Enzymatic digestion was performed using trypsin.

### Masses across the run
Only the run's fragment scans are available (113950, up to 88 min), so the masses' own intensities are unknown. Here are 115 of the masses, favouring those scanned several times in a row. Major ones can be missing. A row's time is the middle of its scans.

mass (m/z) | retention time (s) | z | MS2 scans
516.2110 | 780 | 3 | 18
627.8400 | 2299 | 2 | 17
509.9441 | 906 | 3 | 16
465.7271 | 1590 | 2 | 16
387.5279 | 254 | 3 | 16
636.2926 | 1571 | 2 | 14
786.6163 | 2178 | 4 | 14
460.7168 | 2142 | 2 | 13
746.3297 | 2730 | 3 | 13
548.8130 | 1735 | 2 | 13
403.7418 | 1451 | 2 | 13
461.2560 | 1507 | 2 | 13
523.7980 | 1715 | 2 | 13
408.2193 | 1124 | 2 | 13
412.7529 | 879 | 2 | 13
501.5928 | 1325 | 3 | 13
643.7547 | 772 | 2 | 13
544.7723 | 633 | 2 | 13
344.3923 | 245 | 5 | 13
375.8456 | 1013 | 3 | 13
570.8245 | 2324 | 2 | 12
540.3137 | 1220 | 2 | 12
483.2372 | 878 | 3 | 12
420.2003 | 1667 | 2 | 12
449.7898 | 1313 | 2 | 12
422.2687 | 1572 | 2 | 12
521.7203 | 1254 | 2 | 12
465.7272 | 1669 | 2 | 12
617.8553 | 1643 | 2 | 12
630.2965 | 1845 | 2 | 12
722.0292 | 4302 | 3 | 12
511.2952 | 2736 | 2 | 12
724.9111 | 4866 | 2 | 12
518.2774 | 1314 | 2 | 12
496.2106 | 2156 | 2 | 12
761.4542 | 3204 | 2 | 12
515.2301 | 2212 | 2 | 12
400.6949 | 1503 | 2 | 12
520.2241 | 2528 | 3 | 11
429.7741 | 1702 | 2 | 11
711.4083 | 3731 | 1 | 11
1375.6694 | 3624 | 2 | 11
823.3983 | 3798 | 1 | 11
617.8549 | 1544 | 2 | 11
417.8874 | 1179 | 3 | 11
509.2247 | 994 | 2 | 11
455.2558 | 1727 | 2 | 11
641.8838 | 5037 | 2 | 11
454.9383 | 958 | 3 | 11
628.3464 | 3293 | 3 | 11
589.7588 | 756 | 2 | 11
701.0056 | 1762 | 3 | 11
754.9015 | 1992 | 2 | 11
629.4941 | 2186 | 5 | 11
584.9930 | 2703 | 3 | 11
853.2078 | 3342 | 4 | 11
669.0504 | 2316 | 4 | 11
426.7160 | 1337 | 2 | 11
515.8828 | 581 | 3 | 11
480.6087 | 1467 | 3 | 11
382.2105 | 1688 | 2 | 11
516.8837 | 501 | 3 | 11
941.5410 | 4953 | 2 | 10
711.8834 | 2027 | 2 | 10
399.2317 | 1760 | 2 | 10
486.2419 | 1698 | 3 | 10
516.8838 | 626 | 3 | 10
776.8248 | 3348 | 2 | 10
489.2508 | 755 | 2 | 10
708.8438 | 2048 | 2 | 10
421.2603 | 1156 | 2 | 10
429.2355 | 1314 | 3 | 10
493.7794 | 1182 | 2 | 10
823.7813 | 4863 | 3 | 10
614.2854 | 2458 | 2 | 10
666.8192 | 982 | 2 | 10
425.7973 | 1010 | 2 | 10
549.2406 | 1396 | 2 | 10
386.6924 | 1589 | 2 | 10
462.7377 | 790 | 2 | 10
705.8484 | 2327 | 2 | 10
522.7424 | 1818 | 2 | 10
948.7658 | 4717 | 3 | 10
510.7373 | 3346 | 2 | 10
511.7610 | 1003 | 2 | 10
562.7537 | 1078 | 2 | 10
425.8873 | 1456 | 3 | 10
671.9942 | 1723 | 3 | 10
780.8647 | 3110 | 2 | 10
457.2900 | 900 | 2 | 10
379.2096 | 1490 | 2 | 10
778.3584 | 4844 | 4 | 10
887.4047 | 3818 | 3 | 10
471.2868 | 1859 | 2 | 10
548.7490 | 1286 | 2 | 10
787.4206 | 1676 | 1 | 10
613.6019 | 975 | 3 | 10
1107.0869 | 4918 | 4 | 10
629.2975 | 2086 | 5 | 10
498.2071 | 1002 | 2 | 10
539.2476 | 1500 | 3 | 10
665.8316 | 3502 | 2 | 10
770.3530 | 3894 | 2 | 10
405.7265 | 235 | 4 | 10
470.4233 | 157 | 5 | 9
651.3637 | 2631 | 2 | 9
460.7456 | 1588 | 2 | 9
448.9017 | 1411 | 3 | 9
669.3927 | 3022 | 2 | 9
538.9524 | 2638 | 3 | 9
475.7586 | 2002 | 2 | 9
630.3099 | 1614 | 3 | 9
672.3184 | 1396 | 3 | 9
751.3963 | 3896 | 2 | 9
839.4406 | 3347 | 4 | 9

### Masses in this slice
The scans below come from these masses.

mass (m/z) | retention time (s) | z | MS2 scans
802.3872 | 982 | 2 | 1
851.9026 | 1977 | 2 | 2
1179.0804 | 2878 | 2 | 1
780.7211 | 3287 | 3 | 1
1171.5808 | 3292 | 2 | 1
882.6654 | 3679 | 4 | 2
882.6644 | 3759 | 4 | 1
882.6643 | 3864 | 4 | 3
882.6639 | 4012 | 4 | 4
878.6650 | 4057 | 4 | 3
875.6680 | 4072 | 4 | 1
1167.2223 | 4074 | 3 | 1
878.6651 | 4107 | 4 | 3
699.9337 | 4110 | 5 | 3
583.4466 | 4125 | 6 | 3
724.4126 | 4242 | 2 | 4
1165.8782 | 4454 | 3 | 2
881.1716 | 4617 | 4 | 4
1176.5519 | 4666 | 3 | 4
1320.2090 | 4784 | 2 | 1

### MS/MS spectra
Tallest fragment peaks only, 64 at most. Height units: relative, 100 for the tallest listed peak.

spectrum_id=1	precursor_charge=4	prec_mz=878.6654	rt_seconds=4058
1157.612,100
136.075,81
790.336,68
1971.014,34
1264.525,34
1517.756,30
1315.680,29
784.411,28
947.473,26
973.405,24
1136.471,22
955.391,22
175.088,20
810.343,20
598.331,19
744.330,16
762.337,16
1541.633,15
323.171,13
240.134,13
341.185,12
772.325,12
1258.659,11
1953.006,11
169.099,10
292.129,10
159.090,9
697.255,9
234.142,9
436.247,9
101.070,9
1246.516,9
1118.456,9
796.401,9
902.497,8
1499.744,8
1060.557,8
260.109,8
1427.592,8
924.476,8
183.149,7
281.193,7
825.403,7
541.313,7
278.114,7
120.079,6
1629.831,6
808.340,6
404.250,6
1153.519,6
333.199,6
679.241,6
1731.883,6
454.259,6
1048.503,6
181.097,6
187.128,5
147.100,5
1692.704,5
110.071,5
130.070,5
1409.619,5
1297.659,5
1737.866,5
Fragment assignments: 1157.612 [y10] | 136.075 [immonium Y] | 1971.014 [y18] | 1264.525 [b9] | 1517.756 [y13] | 1315.680 [y12] | 784.411 [y7] | 947.473 [y8] | 973.405 [b7] | 1136.471 [b8] | 955.391 [b7-18] | 810.343 [b6] | 598.331 [y6] | 1541.633 [b11] | 240.134 [internal PAA] | 341.185 [internal PAAT] | 1258.659 [y11] | 1953.006 [y18-18] | 169.099 [internal PA] | 292.129 [internal YQ] | 159.090 [immonium W] | 697.255 [b5] | 234.142 [y2] | 101.070 [immonium Q] | 1246.516 [b9-18] | 1118.456 [b8-18] | 1499.744 [y13-18] | 1060.557 [y9] | 1427.592 [b10] | 541.313 [y5] | 278.114 [internal YN] | 404.250 [y4] | 679.241 [b5-18] | 1731.883 [y15] | 1692.704 [b13-17] | 110.071 [immonium H] | 1297.659 [y12-18]
Top candidate: EEDWHLYYQYNPAATIW[Oxidation]GTPLYWGHAVSK
Probability: 90%

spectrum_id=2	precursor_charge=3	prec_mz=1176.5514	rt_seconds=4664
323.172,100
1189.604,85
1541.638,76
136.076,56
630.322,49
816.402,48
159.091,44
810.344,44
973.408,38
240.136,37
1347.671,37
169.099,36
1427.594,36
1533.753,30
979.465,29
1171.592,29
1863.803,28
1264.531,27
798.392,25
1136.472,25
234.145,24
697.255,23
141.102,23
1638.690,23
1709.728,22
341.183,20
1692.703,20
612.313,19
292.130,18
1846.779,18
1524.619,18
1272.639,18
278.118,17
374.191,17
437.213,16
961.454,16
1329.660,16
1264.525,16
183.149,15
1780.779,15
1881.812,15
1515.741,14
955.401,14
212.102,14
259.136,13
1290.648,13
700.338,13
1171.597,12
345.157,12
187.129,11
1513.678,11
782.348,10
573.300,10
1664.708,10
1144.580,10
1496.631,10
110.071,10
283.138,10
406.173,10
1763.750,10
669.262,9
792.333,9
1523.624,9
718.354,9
Fragment assignments: no ion series assigned
Top candidate: not identified

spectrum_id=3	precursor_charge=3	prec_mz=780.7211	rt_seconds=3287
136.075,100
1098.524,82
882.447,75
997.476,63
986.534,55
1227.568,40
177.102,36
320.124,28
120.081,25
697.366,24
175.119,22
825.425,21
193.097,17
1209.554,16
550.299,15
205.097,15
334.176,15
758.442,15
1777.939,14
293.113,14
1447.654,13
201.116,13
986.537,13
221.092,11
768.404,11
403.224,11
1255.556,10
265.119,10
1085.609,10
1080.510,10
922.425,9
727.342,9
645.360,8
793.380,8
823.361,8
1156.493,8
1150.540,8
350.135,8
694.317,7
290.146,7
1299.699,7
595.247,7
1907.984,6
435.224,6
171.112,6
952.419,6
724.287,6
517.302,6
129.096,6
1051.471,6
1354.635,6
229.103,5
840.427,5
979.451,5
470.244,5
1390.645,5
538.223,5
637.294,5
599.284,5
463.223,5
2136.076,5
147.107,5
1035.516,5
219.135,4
Fragment assignments: 986.534 [y8] | 1227.568 [a12] | 177.102 [a2] | 320.124 [b3] | 120.081 [immonium F] | 205.097 [b2] | 758.442 [y6] | 1255.556 [b12] | 1085.609 [y9] | 727.342 [internal PMLQEQ] | 645.360 [y5] | 1156.493 [b11] | 1299.699 [y11] | 1907.984 [y17] | 517.302 [y4] | 1354.635 [b13] | 470.244 [internal PMLQ] | 599.284 [internal PMLQE] | 2136.076 [y19]
Top candidate: GFDIEGVEGHDVVPMLQEQIK
Probability: 99%

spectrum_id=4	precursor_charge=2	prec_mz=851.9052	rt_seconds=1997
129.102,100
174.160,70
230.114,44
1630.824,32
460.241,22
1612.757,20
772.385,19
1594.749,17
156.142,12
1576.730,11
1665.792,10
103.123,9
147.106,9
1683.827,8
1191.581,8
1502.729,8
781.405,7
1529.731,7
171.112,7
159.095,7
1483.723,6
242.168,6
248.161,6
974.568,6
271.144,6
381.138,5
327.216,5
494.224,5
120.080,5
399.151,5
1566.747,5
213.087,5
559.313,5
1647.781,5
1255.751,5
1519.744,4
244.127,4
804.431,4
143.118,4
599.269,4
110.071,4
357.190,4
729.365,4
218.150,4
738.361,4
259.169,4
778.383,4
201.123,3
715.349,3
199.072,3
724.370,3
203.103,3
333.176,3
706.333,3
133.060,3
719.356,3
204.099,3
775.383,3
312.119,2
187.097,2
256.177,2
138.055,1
Fragment assignments: no ion series assigned
Top candidate: no reliable match

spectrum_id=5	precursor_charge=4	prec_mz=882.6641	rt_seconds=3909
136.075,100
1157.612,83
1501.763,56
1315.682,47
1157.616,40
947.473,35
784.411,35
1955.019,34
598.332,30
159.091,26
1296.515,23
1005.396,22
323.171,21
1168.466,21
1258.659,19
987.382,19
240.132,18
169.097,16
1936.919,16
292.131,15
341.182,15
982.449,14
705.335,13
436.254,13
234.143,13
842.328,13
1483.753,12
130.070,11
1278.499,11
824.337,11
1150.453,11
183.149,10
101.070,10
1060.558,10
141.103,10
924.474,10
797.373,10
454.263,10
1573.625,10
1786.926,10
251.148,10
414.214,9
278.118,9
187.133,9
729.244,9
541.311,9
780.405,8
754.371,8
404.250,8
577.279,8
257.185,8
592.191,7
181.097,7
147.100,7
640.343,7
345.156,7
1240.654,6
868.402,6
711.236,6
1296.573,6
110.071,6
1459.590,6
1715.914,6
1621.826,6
Against scan 1, this peptide measures about 15.99 Da heavier. The peaks in common include scan 1's y5, y6, y7, y8, y9, y10, y11 and y12.
Fragment assignments: 136.075 [immonium Y] | 1157.612 [y10] | 1501.763 [y13] | 1315.682 [y12] | 947.473 [y8] | 784.411 [y7] | 1955.019 [y18] | 598.332 [y6] | 159.091 [immonium W] | 1296.515 [b9] | 1005.396 [b7] | 1168.466 [b8] | 1258.659 [y11] | 987.382 [b7-18] | 240.132 [internal PAA] | 169.097 [internal PA] | 292.131 [internal YQ] | 341.182 [internal PAAT] | 234.143 [y2] | 842.328 [b6] | 1483.753 [y13-18] | 1278.499 [b9-18] | 1150.453 [b8-18] | 101.070 [immonium Q] | 1060.558 [y9] | 141.103 [internal PA-28] | 454.263 [internal PAATI] | 1573.625 [b11] | 1786.926 [y16] | 251.148 [internal HL] | 414.214 [internal HLY] | 729.244 [b5] | 541.311 [y5] | 754.371 [internal PLYWGH] | 404.250 [y4] | 577.279 [internal HLYY] | 592.191 [b4] | 640.343 [internal PAATIW] | 345.156 [internal WGT] | 1240.654 [y11-18] | 711.236 [b5-18] | 110.071 [immonium H] | 1459.590 [b10]
Top candidate: EEDW[Dioxidation]HLYYQYNPAATIWGTPLYWGHAVSK
Probability: 85%
Alternatives: something unlisted, 15%

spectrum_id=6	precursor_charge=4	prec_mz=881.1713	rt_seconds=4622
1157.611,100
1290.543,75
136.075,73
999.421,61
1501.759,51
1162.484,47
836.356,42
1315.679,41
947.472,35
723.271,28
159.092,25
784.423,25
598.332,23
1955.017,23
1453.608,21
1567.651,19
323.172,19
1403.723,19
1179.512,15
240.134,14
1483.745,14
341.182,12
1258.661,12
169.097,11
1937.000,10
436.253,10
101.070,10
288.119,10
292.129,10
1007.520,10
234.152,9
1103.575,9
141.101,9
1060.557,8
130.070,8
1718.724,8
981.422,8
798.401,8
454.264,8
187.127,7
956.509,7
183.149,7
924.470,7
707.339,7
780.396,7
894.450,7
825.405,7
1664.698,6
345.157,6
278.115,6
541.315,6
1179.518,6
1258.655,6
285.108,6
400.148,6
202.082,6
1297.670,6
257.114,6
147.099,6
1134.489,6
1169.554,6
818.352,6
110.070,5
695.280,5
Against scan 5, this peptide measures about 5.97 Da lighter. Shared peaks include scan 5's y6, y8, y9, y10, y11, y12, y13 and y18. Moved by the same mass: that scan's b5 to 723.271, b6 to 836.356, b7 to 999.421, b8 to 1162.484, b9 to 1290.543.
Fragment assignments: 1157.611 [y10] | 1290.543 [b9] | 136.075 [immonium Y] | 999.421 [b7] | 1501.759 [y13] | 1162.484 [b8] | 836.356 [b6] | 1315.679 [y12] | 947.472 [y8] | 723.271 [b5] | 159.092 [immonium W] | 598.332 [y6] | 1955.017 [y18] | 1453.608 [b10] | 1567.651 [b11] | 240.134 [internal PAA] | 1483.745 [y13-18] | 341.182 [internal PAAT] | 169.097 [internal PA] | 1937.000 [y18-18] | 101.070 [immonium Q] | 292.129 [internal YQ] | 141.101 [internal PA-28] | 1060.557 [y9] | 1718.724 [b13-17] | 454.264 [internal PAATI] | 1664.698 [b12] | 345.157 [internal WGT] | 278.115 [internal YN] | 541.315 [y5] | 1258.655 [y11] | 285.108 [b2] | 1297.670 [y12-18] | 257.114 [a2] | 1134.489 [a8] | 818.352 [b6-18] | 110.070 [immonium H] | 695.280 [a5]
Top candidate: [Delta:H(2)C(2)]-EEDWHLYYQYNPAATIWGTPLYWGHAVSK
Probability: 85%
Alternatives: something unlisted, 15%

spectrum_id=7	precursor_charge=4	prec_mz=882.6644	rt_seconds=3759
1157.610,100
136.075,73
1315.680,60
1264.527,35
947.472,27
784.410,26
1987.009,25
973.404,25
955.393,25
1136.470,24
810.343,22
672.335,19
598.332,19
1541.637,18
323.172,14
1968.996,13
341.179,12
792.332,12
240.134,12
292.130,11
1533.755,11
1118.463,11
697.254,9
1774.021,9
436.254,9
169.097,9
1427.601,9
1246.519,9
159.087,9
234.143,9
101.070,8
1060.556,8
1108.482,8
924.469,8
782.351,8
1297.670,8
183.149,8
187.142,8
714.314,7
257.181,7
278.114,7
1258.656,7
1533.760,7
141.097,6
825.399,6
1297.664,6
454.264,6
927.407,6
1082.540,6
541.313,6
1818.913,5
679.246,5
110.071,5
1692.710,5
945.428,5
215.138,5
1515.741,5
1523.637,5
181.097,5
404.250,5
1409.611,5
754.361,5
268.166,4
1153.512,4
The same precursor as scan 5, but 2 min earlier. A modification may sit on another residue here, which would move the fragments between the two sites. Recurring here: that scan's y5, y6, y7, y8, y9, y10, y11 and y12.
Fragment assignments: 1157.610 [y10] | 136.075 [immonium Y] | 1315.680 [y12] | 1264.527 [b9] | 947.472 [y8] | 784.410 [y7] | 1987.009 [y18] | 973.404 [b7] | 955.393 [b7-18] | 1136.470 [b8] | 810.343 [b6] | 672.335 [internal PAATIW[Dioxidation]] | 598.332 [y6] | 1541.637 [b11] | 1968.996 [y18-18] | 341.179 [internal PAAT] | 792.332 [b6-18] | 240.134 [internal PAA] | 292.130 [internal YQ] | 1533.755 [y13] | 1118.463 [b8-18] | 697.254 [b5] | 169.097 [internal PA] | 1427.601 [b10] | 1246.519 [b9-18] | 234.143 [y2] | 101.070 [immonium Q] | 1060.556 [y9] | 782.351 [a6] | 1297.670 [y12-18] | 187.142 [internal TI-28] | 278.114 [internal YN] | 1258.656 [y11] | 454.264 [internal PAATI] | 541.313 [y5] | 1818.913 [y16] | 679.246 [b5-18] | 110.071 [immonium H] | 1692.710 [b13-17] | 215.138 [internal TI] | 1515.741 [y13-18] | 404.250 [y4]
Top candidate: EEDWHLYYQYNPAATIW[Dioxidation]GTPLYWGHAVSK
Probability: 90%

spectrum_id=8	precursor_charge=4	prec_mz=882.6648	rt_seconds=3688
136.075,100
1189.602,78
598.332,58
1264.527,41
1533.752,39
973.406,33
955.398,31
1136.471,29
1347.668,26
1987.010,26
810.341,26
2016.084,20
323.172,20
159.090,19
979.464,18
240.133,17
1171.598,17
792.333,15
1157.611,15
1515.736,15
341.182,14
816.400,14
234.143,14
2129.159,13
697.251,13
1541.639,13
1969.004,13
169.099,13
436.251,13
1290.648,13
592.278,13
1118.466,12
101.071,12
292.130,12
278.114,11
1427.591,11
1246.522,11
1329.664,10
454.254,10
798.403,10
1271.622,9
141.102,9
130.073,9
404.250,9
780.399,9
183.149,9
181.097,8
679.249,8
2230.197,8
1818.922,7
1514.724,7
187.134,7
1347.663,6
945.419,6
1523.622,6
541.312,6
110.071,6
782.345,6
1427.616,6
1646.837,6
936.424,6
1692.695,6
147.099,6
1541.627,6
The same precursor as scan 7. A modification may sit on another residue here, which would move the fragments between the two sites. Recurring here: scan 7's b11, y2, y4, y5, y6, y13, y16 and y18.
Fragment assignments: 136.075 [immonium Y] | 1189.602 [y10] | 598.332 [y6] | 1264.527 [b9] | 1533.752 [y13] | 973.406 [b7] | 955.398 [b7-18] | 1136.471 [b8] | 1347.668 [y12] | 1987.010 [y18] | 810.341 [b6] | 159.090 [immonium W] | 979.464 [y8] | 240.133 [internal PAA] | 1171.598 [y10-18] | 792.333 [b6-18] | 1515.736 [y13-18] | 341.182 [internal PAAT] | 816.400 [y7] | 234.143 [y2] | 697.251 [b5] | 1969.004 [y18-18] | 169.099 [internal PA] | 1290.648 [y11] | 592.278 [internal PLYW[Dioxidation]] | 1118.466 [b8-18] | 101.071 [immonium Q] | 292.130 [internal YQ] | 278.114 [internal YN] | 1427.591 [b10] | 1246.522 [b9-18] | 1329.664 [y12-18] | 141.102 [internal PA-28] | 404.250 [y4] | 679.249 [b5-18] | 1818.922 [y16] | 1523.622 [b11-18] | 541.312 [y5] | 110.071 [immonium H] | 782.345 [a6] | 1646.837 [y14] | 1692.695 [b13-17] | 1541.627 [b11]
Top candidate: EEDWHLYYQYNPAATIWGTPLYW[Dioxidation]GHAVSK
Probability: 90%

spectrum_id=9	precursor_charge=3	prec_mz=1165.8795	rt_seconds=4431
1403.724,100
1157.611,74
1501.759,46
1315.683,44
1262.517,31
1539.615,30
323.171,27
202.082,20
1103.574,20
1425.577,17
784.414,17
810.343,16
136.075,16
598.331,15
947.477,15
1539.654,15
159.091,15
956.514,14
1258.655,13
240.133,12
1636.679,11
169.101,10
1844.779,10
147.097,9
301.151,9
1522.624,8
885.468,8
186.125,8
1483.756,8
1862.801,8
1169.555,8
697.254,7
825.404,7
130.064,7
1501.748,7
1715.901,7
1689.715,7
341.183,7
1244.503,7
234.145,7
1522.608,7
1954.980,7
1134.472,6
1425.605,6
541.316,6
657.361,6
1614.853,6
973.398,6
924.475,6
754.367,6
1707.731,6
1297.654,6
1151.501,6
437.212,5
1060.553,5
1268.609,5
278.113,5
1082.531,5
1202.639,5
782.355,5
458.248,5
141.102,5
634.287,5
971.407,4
Relative to scan 1, this peptide measures about 16.02 Da lighter. Recurring here: scan 1's y5, y6, y7, y8, y9, y10, y11 and y12. Shifted by that mass: scan 1's y13 to 1501.759, y15 to 1715.901, y18 to 1954.980.
Fragment assignments: 1157.611 [y10] | 1501.759 [y13] | 1315.683 [y12] | 784.414 [y7] | 810.343 [b6] | 136.075 [immonium Y] | 598.331 [y6] | 947.477 [y8] | 159.091 [immonium W] | 1258.655 [y11] | 240.133 [internal PAA] | 885.468 [y16-17^2] | 1483.756 [y13-18] | 697.254 [b5] | 1715.901 [y15] | 341.183 [internal PAAT] | 234.145 [y2] | 1954.980 [y18] | 541.316 [y5] | 1614.853 [y14] | 973.398 [b7] | 754.367 [internal PLYWGH] | 1297.654 [y12-18] | 1060.553 [y9] | 278.113 [internal YN]
Top candidate: EEDWHLYYQYNPAATIWGTPLYWGHAVSK
Probability: 90%

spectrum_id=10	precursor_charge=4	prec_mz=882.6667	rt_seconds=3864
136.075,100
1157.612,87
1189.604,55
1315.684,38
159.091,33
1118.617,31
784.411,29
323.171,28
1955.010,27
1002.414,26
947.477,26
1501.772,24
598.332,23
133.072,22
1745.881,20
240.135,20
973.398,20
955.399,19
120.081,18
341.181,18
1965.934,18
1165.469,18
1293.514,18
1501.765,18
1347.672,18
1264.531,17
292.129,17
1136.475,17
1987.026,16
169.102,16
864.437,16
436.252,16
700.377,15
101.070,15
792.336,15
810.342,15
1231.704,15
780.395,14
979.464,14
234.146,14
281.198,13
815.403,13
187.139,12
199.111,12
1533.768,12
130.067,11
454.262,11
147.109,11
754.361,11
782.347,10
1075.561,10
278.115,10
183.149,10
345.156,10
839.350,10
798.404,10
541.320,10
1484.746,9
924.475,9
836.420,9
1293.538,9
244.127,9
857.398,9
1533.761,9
The same precursor as scan 8, but 3 min later. A modification may sit on another residue here, which would move the fragments between the two sites. Recurring here: that scan's b6, b7, b8, b9, y2, y6, y13 and y18.
Fragment assignments: 136.075 [immonium Y] | 1157.612 [y10] | 1315.684 [y12] | 159.091 [immonium W] | 784.411 [y7] | 947.477 [y8] | 598.332 [y6] | 240.135 [internal PAA] | 973.398 [b7] | 955.399 [b7-18] | 341.181 [internal PAAT] | 1264.531 [b9] | 292.129 [internal YQ] | 1136.475 [b8] | 1987.026 [y18] | 101.070 [immonium Q] | 792.336 [b6-18] | 810.342 [b6] | 234.146 [y2] | 815.403 [y14-17^2] | 782.347 [a6] | 278.115 [internal YN] | 1484.746 [y25^2] | 1533.761 [y13]
Top candidate: EEDWHLYYQYNPAATIW[Dioxidation]GTPLYWGHAVSK
Probability: 70%
Alternatives: something unlisted, 30%

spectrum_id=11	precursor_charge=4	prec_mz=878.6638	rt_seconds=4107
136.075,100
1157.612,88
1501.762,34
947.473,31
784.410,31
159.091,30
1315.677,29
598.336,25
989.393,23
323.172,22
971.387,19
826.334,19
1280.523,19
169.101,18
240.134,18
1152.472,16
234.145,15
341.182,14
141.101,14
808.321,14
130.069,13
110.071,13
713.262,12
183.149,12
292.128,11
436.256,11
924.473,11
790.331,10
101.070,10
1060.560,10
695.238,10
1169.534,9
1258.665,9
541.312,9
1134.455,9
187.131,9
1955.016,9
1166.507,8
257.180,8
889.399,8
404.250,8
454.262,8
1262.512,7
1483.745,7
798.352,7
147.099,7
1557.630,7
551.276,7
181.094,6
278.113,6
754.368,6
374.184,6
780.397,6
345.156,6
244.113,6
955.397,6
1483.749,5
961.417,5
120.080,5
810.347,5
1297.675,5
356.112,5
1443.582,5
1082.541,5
Same precursor as scan 1. A modification may sit on another residue here, which would move the fragments between the two sites. Shared peaks include that scan's y5, y6, y7, y8, y9, y10, y11 and y12.
Fragment assignments: 136.075 [immonium Y] | 1157.612 [y10] | 1501.762 [y13] | 947.473 [y8] | 784.410 [y7] | 159.091 [immonium W] | 1315.677 [y12] | 598.336 [y6] | 989.393 [b7] | 971.387 [b7-18] | 826.334 [b6] | 1280.523 [b9] | 240.134 [internal PAA] | 1152.472 [b8] | 234.145 [y2] | 341.182 [internal PAAT] | 808.321 [b6-18] | 110.071 [immonium H] | 713.262 [b5] | 292.128 [internal YQ] | 101.070 [immonium Q] | 1060.560 [y9] | 695.238 [b5-18] | 1258.665 [y11] | 541.312 [y5] | 1134.455 [b8-18] | 1955.016 [y18] | 404.250 [y4] | 1262.512 [b9-18] | 1557.630 [b11] | 278.113 [internal YN] | 754.368 [internal PLYWGH] | 345.156 [internal WGT] | 1483.749 [y13-18] | 1297.675 [y12-18] | 356.112 [b3-18] | 1443.582 [b10]
Top candidate: EEDW[Oxidation]HLYYQYNPAATIWGTPLYWGHAVSK
Probability: 65%
Alternatives: EEDWH[Oxidation]LYYQYNPAATIWGTPLYWGHAVSK, 10%; something unlisted, 25%

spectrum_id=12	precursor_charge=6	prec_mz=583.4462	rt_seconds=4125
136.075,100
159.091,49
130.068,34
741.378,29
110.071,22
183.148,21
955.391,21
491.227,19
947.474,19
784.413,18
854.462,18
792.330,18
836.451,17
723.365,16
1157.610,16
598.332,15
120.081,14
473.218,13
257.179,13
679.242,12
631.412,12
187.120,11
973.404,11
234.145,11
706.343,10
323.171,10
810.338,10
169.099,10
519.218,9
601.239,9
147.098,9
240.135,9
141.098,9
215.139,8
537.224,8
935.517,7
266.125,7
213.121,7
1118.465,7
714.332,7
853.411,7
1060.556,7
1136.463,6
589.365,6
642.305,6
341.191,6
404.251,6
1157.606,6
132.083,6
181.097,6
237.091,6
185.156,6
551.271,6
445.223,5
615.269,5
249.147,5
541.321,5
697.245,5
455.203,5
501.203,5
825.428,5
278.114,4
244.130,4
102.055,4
Same neutral mass as scan 9, at another charge, but 5 min earlier. Recurring here: scan 9's b6, b7, y2, y6, y7, y8, y9 and y10.
Fragment assignments: 136.075 [immonium Y] | 159.091 [immonium W] | 110.071 [immonium H] | 955.391 [b7-18] | 947.474 [y8] | 784.413 [y7] | 792.330 [b6-18] | 1157.610 [y10] | 598.332 [y6] | 679.242 [b5-18] | 973.404 [b7] | 234.145 [y2] | 810.338 [b6] | 240.135 [internal PAA] | 215.139 [internal TI] | 266.125 [internal GHA] | 1118.465 [b8-18] | 1060.556 [y9] | 1136.463 [b8] | 404.251 [y4] | 278.114 [internal YN] | 244.130 [internal AAT] | 102.055 [a1]
Top candidate: EEDWHLYYQYNPAATIWGTPLYWGHAVSK
Probability: 90%

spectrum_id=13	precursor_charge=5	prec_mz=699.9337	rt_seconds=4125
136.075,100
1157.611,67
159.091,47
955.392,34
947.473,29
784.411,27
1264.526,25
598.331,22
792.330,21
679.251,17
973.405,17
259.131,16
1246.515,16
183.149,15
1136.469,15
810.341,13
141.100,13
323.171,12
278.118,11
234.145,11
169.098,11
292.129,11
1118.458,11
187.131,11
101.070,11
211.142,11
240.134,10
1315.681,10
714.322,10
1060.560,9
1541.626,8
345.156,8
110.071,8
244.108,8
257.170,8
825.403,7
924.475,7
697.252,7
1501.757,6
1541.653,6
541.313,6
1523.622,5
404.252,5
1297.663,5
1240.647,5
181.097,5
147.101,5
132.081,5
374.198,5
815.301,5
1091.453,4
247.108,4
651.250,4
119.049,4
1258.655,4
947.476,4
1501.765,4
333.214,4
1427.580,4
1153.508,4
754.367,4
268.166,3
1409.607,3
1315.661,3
The same neutral mass as scan 12, at another charge and at about the same time. Recurring here: that scan's b8, y2, y4, y6, y7, y8, y9 and y10.
Fragment assignments: 136.075 [immonium Y] | 1157.611 [y10] | 159.091 [immonium W] | 955.392 [b7-18] | 947.473 [y8] | 784.411 [y7] | 1264.526 [b9] | 598.331 [y6] | 792.330 [b6-18] | 679.251 [b5-18] | 973.405 [b7] | 1246.515 [b9-18] | 183.149 [internal PL-28] | 1136.469 [b8] | 810.341 [b6] | 234.145 [y2] | 169.098 [internal PA] | 292.129 [internal YQ] | 1118.458 [b8-18] | 101.070 [immonium Q] | 211.142 [internal PL] | 240.134 [internal PAA] | 1315.681 [y12] | 1060.560 [y9] | 1541.626 [b11] | 345.156 [internal WGT] | 110.071 [immonium H] | 244.108 [internal WG] | 697.252 [b5] | 1501.757 [y13] | 541.313 [y5] | 1523.622 [b11-18] | 404.252 [y4] | 1297.663 [y12-18] | 1240.647 [y11-18] | 1258.655 [y11] | 333.214 [y3] | 1427.580 [b10] | 754.367 [internal PLYWGH]
Top candidate: EEDWHLYYQYNPAATIWGTPLYWGHAVSK
Probability: 99%

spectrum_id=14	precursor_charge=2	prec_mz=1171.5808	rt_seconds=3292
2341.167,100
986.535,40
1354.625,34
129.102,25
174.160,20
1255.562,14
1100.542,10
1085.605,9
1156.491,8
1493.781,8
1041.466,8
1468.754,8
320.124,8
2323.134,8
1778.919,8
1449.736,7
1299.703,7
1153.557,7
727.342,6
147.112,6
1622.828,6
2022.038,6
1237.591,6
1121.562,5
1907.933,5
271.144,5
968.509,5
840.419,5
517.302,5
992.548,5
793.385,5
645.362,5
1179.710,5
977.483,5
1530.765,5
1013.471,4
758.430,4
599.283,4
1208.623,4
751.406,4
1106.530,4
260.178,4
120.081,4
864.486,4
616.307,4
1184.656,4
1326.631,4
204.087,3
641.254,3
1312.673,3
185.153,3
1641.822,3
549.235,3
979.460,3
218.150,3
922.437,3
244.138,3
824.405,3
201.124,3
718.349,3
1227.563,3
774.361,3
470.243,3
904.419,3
Fragment assignments: 986.535 [y8] | 1354.625 [b13] | 129.102 [y1-18] | 1255.562 [b12] | 1085.605 [y9] | 1156.491 [b11] | 1493.781 [y13] | 1041.466 [b10] | 320.124 [b3] | 1778.919 [y16] | 1299.703 [y11] | 727.342 [internal PMLQEQ] | 147.112 [y1] | 1622.828 [y14] | 1907.933 [y17] | 968.509 [y8-18] | 517.302 [y4] | 645.362 [y5] | 1013.471 [a10] | 758.430 [y6] | 599.283 [internal PMLQE] | 120.081 [immonium F] | 1184.656 [y10] | 1326.631 [a13] | 718.349 [b7] | 1227.563 [a12] | 470.243 [internal PMLQ] | 904.419 [b9]
Top candidate: GFDIEGVEGHDVVPMLQEQIK selected as M+2
Probability: 99%

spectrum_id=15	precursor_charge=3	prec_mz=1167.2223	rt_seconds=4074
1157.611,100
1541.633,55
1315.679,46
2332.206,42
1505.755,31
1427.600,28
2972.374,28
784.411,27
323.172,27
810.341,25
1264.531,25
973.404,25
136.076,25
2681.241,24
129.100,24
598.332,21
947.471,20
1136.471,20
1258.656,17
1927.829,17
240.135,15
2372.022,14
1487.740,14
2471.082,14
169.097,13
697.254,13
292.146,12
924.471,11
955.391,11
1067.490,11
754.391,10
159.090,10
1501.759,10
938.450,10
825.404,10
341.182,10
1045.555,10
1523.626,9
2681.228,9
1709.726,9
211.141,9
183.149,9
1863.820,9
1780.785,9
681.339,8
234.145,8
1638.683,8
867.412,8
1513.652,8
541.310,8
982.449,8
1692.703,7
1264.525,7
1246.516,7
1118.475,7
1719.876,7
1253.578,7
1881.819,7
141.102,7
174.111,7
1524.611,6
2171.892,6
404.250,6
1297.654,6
Relative to scan 12, the neutral mass is about 4.01 Da heavier. Recurring here: that scan's b7, b8, y2, y4, y6, y7, y8 and y10.
Fragment assignments: 1157.611 [y10] | 1541.633 [b11] | 1315.679 [y12] | 1505.755 [y13] | 1427.600 [b10] | 784.411 [y7] | 810.341 [b6] | 973.404 [b7] | 136.076 [immonium Y] | 598.332 [y6] | 947.471 [y8] | 1136.471 [b8] | 1258.656 [y11] | 240.135 [internal PAA] | 1487.740 [y13-18] | 169.097 [internal PA] | 697.254 [b5] | 955.391 [b7-18] | 159.090 [immonium W] | 341.182 [internal PAAT] | 1523.626 [b11-18] | 1709.726 [b13] | 234.145 [y2] | 1638.683 [b12] | 541.310 [y5] | 1692.703 [b13-17] | 1264.525 [b9] | 1246.516 [b9-18] | 1719.876 [y15] | 1881.819 [b15] | 141.102 [internal PA-28] | 1524.611 [b11-17] | 404.250 [y4]
Top candidate: EEDWHLYYQYNPAATIW[Trp->Kynurenin]GTPLYWGHAVSK
Probability: 90%

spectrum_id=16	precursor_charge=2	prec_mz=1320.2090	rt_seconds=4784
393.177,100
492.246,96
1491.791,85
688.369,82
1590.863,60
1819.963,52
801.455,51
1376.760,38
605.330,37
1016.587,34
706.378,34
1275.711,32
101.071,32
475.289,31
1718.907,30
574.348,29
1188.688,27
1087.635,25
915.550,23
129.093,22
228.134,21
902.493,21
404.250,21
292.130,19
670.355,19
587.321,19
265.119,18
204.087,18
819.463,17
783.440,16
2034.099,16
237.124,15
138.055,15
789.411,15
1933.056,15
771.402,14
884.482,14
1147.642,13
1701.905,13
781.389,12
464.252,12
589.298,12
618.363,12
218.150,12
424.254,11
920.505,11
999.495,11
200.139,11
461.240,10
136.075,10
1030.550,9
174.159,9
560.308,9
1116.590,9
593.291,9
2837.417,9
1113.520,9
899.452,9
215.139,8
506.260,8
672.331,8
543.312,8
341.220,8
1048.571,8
Fragment assignments: 393.177 [b3] | 492.246 [b4] | 1491.791 [y15] | 688.369 [b6-18] | 1590.863 [y16] | 1819.963 [y18] | 801.455 [b7-18] | 1376.760 [y14] | 605.330 [b5] | 1016.587 [y10] | 706.378 [b6] | 1275.711 [y13] | 101.071 [immonium Q] | 475.289 [y5] | 1718.907 [y17] | 574.348 [y6] | 1188.688 [y12] | 1087.635 [y11] | 915.550 [y9] | 228.134 [internal QV] | 902.493 [b8-18] | 404.250 [y4] | 292.130 [internal YQ] | 587.321 [b5-18] | 265.119 [b2] | 819.463 [b7] | 2034.099 [y20] | 237.124 [a2] | 1933.056 [y19] | 1147.642 [b10] | 1701.905 [y17-17] | 464.252 [a4] | 218.150 [y2] | 920.505 [b8] | 200.139 [y2-18] | 136.075 [immonium Y] | 1030.550 [b9-18] | 215.139 [internal IT] | 341.220 [internal QVI] | 1048.571 [b9]
Top candidate: TYQVITLTQVDTSTATLLDVASVAK selected as M+1
Probability: 99%

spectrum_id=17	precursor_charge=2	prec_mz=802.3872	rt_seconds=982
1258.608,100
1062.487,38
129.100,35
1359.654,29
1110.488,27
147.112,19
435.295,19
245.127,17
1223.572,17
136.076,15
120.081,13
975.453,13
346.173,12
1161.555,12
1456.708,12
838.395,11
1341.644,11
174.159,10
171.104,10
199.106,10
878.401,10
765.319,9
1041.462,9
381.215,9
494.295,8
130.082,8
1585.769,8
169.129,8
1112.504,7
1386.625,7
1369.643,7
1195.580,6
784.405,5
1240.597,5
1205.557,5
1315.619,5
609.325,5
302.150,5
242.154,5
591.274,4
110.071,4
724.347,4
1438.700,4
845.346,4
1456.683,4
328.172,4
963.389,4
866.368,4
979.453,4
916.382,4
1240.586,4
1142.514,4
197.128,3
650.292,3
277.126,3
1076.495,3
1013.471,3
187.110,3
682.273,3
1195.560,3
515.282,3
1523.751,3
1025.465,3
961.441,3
Fragment assignments: 1258.608 [y11] | 1062.487 [y9] | 1359.654 [y12] | 1110.488 [b10] | 147.112 [y1] | 245.127 [b2] | 1223.572 [b11] | 136.076 [immonium Y] | 120.081 [immonium F] | 975.453 [y8] | 346.173 [b3] | 1161.555 [y10] | 1456.708 [y13] | 838.395 [y7] | 1341.644 [y12-18] | 199.106 [internal PT] | 381.215 [y3] | 494.295 [y4] | 1386.625 [b12] | 1195.580 [a11] | 1240.597 [y11-18] | 1205.557 [b11-18] | 609.325 [y5] | 110.071 [immonium H] | 724.347 [y6] | 1438.700 [y13-18] | 197.128 [internal PV] | 650.292 [internal PVSHND]
Top candidate: FPTPVSHNDDLYAK
Probability: 90%

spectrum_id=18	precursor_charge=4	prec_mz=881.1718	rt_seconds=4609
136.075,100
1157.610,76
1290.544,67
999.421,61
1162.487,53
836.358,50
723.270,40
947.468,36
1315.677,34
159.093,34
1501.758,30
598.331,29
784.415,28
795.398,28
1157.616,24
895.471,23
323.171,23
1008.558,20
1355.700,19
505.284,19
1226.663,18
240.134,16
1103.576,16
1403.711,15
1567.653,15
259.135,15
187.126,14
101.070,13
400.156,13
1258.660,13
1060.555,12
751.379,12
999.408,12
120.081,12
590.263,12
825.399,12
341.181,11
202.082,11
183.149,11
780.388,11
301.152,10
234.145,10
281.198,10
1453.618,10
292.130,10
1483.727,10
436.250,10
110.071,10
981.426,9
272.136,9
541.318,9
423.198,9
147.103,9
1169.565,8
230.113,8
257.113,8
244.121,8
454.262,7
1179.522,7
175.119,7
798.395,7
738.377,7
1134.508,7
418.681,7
The same precursor as scan 6 and at about the same time. Shared peaks include that scan's y5, y6, y8, y9, y10, y11, y12 and y13.
Fragment assignments: 136.075 [immonium Y] | 1157.610 [y10] | 1290.544 [b9] | 999.421 [b7] | 1162.487 [b8] | 836.358 [b6] | 723.270 [b5] | 947.468 [y8] | 1315.677 [y12] | 159.093 [immonium W] | 1501.758 [y13] | 598.331 [y6] | 784.415 [y7] | 240.134 [internal PAA] | 1567.653 [b11] | 101.070 [immonium Q] | 1258.660 [y11] | 1060.555 [y9] | 751.379 [y13^2] | 341.181 [internal PAAT] | 234.145 [y2] | 1453.618 [b10] | 292.130 [internal YQ] | 110.071 [immonium H] | 541.318 [y5] | 257.113 [a2] | 418.681 [b6^2]
Top candidate: [Delta:H(2)C(2)]-EEDWHLYYQYNPAATIWGTPLYWGHAVSK
Probability: 85%
Alternatives: something unlisted, 15%

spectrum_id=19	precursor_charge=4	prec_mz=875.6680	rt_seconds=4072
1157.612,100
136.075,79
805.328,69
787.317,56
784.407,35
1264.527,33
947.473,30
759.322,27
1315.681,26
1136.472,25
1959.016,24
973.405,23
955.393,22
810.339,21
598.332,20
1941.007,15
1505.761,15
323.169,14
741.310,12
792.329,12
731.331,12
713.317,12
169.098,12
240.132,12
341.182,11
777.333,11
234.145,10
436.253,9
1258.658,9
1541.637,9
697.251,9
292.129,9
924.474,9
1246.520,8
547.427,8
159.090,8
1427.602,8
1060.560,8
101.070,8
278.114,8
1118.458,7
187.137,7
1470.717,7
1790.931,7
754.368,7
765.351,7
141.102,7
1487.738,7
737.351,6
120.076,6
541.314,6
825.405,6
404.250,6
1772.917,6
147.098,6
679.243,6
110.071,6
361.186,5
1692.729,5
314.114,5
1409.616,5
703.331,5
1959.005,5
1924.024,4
Same neutral mass as scan 15, in a different charge state and at about the same time. Shared peaks include that scan's y5, y6, y7, y8, y10, y11, y12 and y13.
Fragment assignments: 1157.612 [y10] | 136.075 [immonium Y] | 784.407 [y7] | 1264.527 [b9] | 947.473 [y8] | 1315.681 [y12] | 1136.472 [b8] | 1959.016 [y18] | 973.405 [b7] | 955.393 [b7-18] | 810.339 [b6] | 598.332 [y6] | 1941.007 [y18-18] | 1505.761 [y13] | 792.329 [b6-18] | 169.098 [internal PA] | 240.132 [internal PAA] | 341.182 [internal PAAT] | 234.145 [y2] | 1258.658 [y11] | 1541.637 [b11] | 697.251 [b5] | 292.129 [internal YQ] | 1246.520 [b9-18] | 159.090 [immonium W] | 1427.602 [b10] | 1060.560 [y9] | 101.070 [immonium Q] | 278.114 [internal YN] | 1118.458 [b8-18] | 1470.717 [y25^2] | 1790.931 [y16] | 754.368 [internal PLYWGH] | 141.102 [internal PA-28] | 1487.738 [y13-18] | 541.314 [y5] | 404.250 [y4] | 1772.917 [y16-18] | 679.243 [b5-18] | 110.071 [immonium H] | 361.186 [internal IW[Trp->Kynurenin]G]
Top candidate: EEDWHLYYQYNPAATIW[Trp->Kynurenin]GTPLYWGHAVSK
Probability: 90%

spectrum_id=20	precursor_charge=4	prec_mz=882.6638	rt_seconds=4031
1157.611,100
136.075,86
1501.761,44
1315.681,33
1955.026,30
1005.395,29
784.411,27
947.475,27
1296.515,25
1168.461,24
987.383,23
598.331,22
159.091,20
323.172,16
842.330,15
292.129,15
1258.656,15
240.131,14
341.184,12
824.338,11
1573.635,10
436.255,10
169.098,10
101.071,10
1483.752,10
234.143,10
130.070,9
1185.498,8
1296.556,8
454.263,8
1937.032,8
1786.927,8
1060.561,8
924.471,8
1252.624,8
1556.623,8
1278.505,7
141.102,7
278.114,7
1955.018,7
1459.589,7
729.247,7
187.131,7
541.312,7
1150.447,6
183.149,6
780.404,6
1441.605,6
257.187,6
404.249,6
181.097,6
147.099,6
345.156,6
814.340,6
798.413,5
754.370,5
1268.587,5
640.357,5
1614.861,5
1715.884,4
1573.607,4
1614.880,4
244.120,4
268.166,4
The same precursor as scan 5, but 2 min later. The peaks in common include scan 5's y8, y9, y10, y11, y12, y13, y16 and y18.
Fragment assignments: 1157.611 [y10] | 136.075 [immonium Y] | 1501.761 [y13] | 1315.681 [y12] | 1005.395 [b7] | 784.411 [y7] | 947.475 [y8] | 1296.515 [b9] | 1168.461 [b8] | 987.383 [b7-18] | 598.331 [y6] | 159.091 [immonium W] | 842.330 [b6] | 292.129 [internal YQ] | 1258.656 [y11] | 341.184 [internal PAAT] | 1573.635 [b11] | 169.098 [internal PA] | 101.071 [immonium Q] | 1483.752 [y13-18] | 234.143 [y2] | 454.263 [internal PAATI] | 1937.032 [y18-18] | 1786.927 [y16] | 1060.561 [y9] | 1278.505 [b9-18] | 141.102 [internal PA-28] | 278.114 [internal YN] | 1955.018 [y18] | 1459.589 [b10] | 729.247 [b5] | 541.312 [y5] | 1150.447 [b8-18] | 404.249 [y4] | 345.156 [internal WGT] | 814.340 [a6] | 754.370 [internal PLYWGH] | 1614.861 [y14] | 1715.884 [y15]
Top candidate: EEDW[Dioxidation]HLYYQYNPAATIWGTPLYWGHAVSK
Probability: 85%
Alternatives: something unlisted, 15%

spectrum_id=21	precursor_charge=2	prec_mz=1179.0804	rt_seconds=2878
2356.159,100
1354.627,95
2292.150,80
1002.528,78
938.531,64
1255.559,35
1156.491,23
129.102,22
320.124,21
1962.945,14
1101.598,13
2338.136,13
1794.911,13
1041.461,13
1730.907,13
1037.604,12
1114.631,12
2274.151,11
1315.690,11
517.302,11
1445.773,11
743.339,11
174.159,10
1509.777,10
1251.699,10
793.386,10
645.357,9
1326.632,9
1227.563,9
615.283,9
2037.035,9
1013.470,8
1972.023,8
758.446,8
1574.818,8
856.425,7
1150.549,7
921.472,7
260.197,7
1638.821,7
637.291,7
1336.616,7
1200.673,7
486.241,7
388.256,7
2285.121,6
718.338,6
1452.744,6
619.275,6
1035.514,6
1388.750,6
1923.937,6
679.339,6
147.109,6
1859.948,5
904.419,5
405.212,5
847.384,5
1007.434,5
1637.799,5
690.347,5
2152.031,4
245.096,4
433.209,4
Fragment assignments: 2356.159 [p] | 1354.627 [b13] | 1002.528 [y8] | 938.531 [y8-64] | 1255.559 [b12] | 1156.491 [b11] | 129.102 [y1-18] | 320.124 [b3] | 1101.598 [y9] | 1794.911 [y16] | 1041.461 [b10] | 1730.907 [y16-64] | 1037.604 [y9-64] | 1315.690 [y11] | 517.302 [y4] | 1445.773 [y13-64] | 743.339 [internal PM[Oxidation]LQEQ] | 1509.777 [y13] | 1251.699 [y11-64] | 645.357 [y5] | 1326.632 [a13] | 1227.563 [a12] | 615.283 [internal PM[Oxidation]LQE] | 2037.035 [y18] | 1013.470 [a10] | 758.446 [y6] | 1574.818 [y14-64] | 260.197 [y2] | 1638.821 [y14] | 1336.616 [b13-18] | 1200.673 [y10] | 486.241 [internal PM[Oxidation]LQ] | 388.256 [y3] | 718.338 [b7] | 1452.744 [y12] | 619.275 [b6] | 1388.750 [y12-64] | 1923.937 [y17] | 1859.948 [y17-64] | 405.212 [a4] | 847.384 [b8] | 690.347 [a7] | 2152.031 [y19] | 245.096 [internal PM[Oxidation]] | 433.209 [b4]
Top candidate: GFDIEGVEGHDVVPM[Oxidation]LQEQIK selected as M+1
Probability: 85%
Alternatives: GFDIEGVEGHDVVP[Oxidation]MLQEQIK selected as M+1, 15%

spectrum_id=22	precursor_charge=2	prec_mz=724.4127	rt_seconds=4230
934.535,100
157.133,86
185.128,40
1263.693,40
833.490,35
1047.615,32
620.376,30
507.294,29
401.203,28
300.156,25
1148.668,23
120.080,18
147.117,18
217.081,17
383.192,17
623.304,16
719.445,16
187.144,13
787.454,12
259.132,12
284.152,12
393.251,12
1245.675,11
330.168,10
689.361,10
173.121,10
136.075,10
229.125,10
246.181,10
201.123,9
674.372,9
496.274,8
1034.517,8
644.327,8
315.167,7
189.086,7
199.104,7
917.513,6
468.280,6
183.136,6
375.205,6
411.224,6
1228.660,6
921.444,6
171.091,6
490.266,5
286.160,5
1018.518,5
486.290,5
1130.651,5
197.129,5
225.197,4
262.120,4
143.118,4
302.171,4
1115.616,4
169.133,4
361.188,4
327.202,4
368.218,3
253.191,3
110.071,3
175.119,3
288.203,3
Fragment assignments: 934.535 [y8] | 157.133 [a2] | 185.128 [b2] | 1263.693 [y11] | 833.490 [y7] | 1047.615 [y9] | 620.376 [y5] | 507.294 [y4] | 401.203 [b4] | 300.156 [b3] | 1148.668 [y10] | 120.080 [immonium F] | 217.081 [internal DT] | 383.192 [b4-18] | 719.445 [y6] | 393.251 [y3] | 1245.675 [y11-18] | 330.168 [internal LDT] | 246.181 [y2] | 496.274 [b5-18] | 315.167 [internal TNV] | 189.086 [internal DT-28] | 917.513 [y8-17] | 375.205 [internal LNF] | 490.266 [y4-17] | 1130.651 [y10-18] | 262.120 [internal NF] | 361.188 [internal NFV] | 327.202 [internal NVL]
Top candidate: ALDTLTNVLNFVK
Probability: 99%

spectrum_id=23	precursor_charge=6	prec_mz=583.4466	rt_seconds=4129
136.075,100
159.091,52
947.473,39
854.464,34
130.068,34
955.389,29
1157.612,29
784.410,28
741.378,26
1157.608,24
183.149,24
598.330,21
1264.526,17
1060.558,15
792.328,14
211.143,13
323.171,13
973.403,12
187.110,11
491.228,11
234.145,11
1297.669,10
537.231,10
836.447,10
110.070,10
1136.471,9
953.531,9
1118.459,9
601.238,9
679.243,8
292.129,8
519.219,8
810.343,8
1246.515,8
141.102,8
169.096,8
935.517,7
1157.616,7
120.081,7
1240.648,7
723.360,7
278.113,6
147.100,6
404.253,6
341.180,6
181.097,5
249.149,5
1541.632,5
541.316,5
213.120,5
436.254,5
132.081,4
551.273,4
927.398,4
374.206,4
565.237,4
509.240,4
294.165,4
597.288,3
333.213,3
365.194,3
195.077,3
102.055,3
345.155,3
Same precursor as scan 12 and at about the same time. The peaks in common include that scan's b8, y2, y4, y6, y7, y8, y9 and y10.
Fragment assignments: 136.075 [immonium Y] | 159.091 [immonium W] | 947.473 [y8] | 955.389 [b7-18] | 1157.612 [y10] | 784.410 [y7] | 183.149 [internal PL-28] | 598.330 [y6] | 1264.526 [b9] | 1060.558 [y9] | 792.328 [b6-18] | 211.143 [internal PL] | 973.403 [b7] | 234.145 [y2] | 1297.669 [y12-18] | 110.070 [immonium H] | 1136.471 [b8] | 1118.459 [b8-18] | 679.243 [b5-18] | 292.129 [internal YQ] | 810.343 [b6] | 1246.515 [b9-18] | 141.102 [internal PA-28] | 169.096 [internal PA] | 1240.648 [y11-18] | 278.113 [internal YN] | 404.253 [y4] | 341.180 [internal PAAT] | 1541.632 [b11] | 374.206 [internal PLY] | 333.213 [y3] | 365.194 [internal GHAV] | 102.055 [a1] | 345.155 [internal WGT]
Top candidate: EEDWHLYYQYNPAATIWGTPLYWGHAVSK
Probability: 99%

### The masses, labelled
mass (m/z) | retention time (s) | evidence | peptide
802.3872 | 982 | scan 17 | FPTPVSHNDDLYAK
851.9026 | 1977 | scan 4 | not assigned
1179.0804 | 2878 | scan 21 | GFDIEGVEGHDVVPM[Oxidation]LQEQIK selected as M+1 (site uncertain)
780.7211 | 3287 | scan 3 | GFDIEGVEGHDVVPMLQEQIK
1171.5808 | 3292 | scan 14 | GFDIEGVEGHDVVPMLQEQIK selected as M+2
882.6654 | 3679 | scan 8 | EEDWHLYYQYNPAATIWGTPLYW[Dioxidation]GHAVSK
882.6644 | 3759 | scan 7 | EEDWHLYYQYNPAATIW[Dioxidation]GTPLYWGHAVSK
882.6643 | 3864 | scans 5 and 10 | EEDW[Dioxidation]HLYYQYNPAATIWGTPLYWGHAVSK
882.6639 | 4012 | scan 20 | EEDW[Dioxidation]HLYYQYNPAATIWGTPLYWGHAVSK
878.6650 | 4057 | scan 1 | EEDWHLYYQYNPAATIW[Oxidation]GTPLYWGHAVSK
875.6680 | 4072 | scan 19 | EEDWHLYYQYNPAATIW[Trp->Kynurenin]GTPLYWGHAVSK
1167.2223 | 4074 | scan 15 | EEDWHLYYQYNPAATIW[Trp->Kynurenin]GTPLYWGHAVSK
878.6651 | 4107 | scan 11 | EEDW[Oxidation]HLYYQYNPAATIWGTPLYWGHAVSK (uncertain)
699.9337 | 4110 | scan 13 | EEDWHLYYQYNPAATIWGTPLYWGHAVSK
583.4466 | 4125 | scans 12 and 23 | EEDWHLYYQYNPAATIWGTPLYWGHAVSK
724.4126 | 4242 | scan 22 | ALDTLTNVLNFVK
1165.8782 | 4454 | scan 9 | EEDWHLYYQYNPAATIWGTPLYWGHAVSK
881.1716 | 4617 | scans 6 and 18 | [Delta:H(2)C(2)]-EEDWHLYYQYNPAATIWGTPLYWGHAVSK
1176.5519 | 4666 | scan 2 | not assigned
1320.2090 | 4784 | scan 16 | TYQVITLTQVDTSTATLLDVASVAK selected as M+1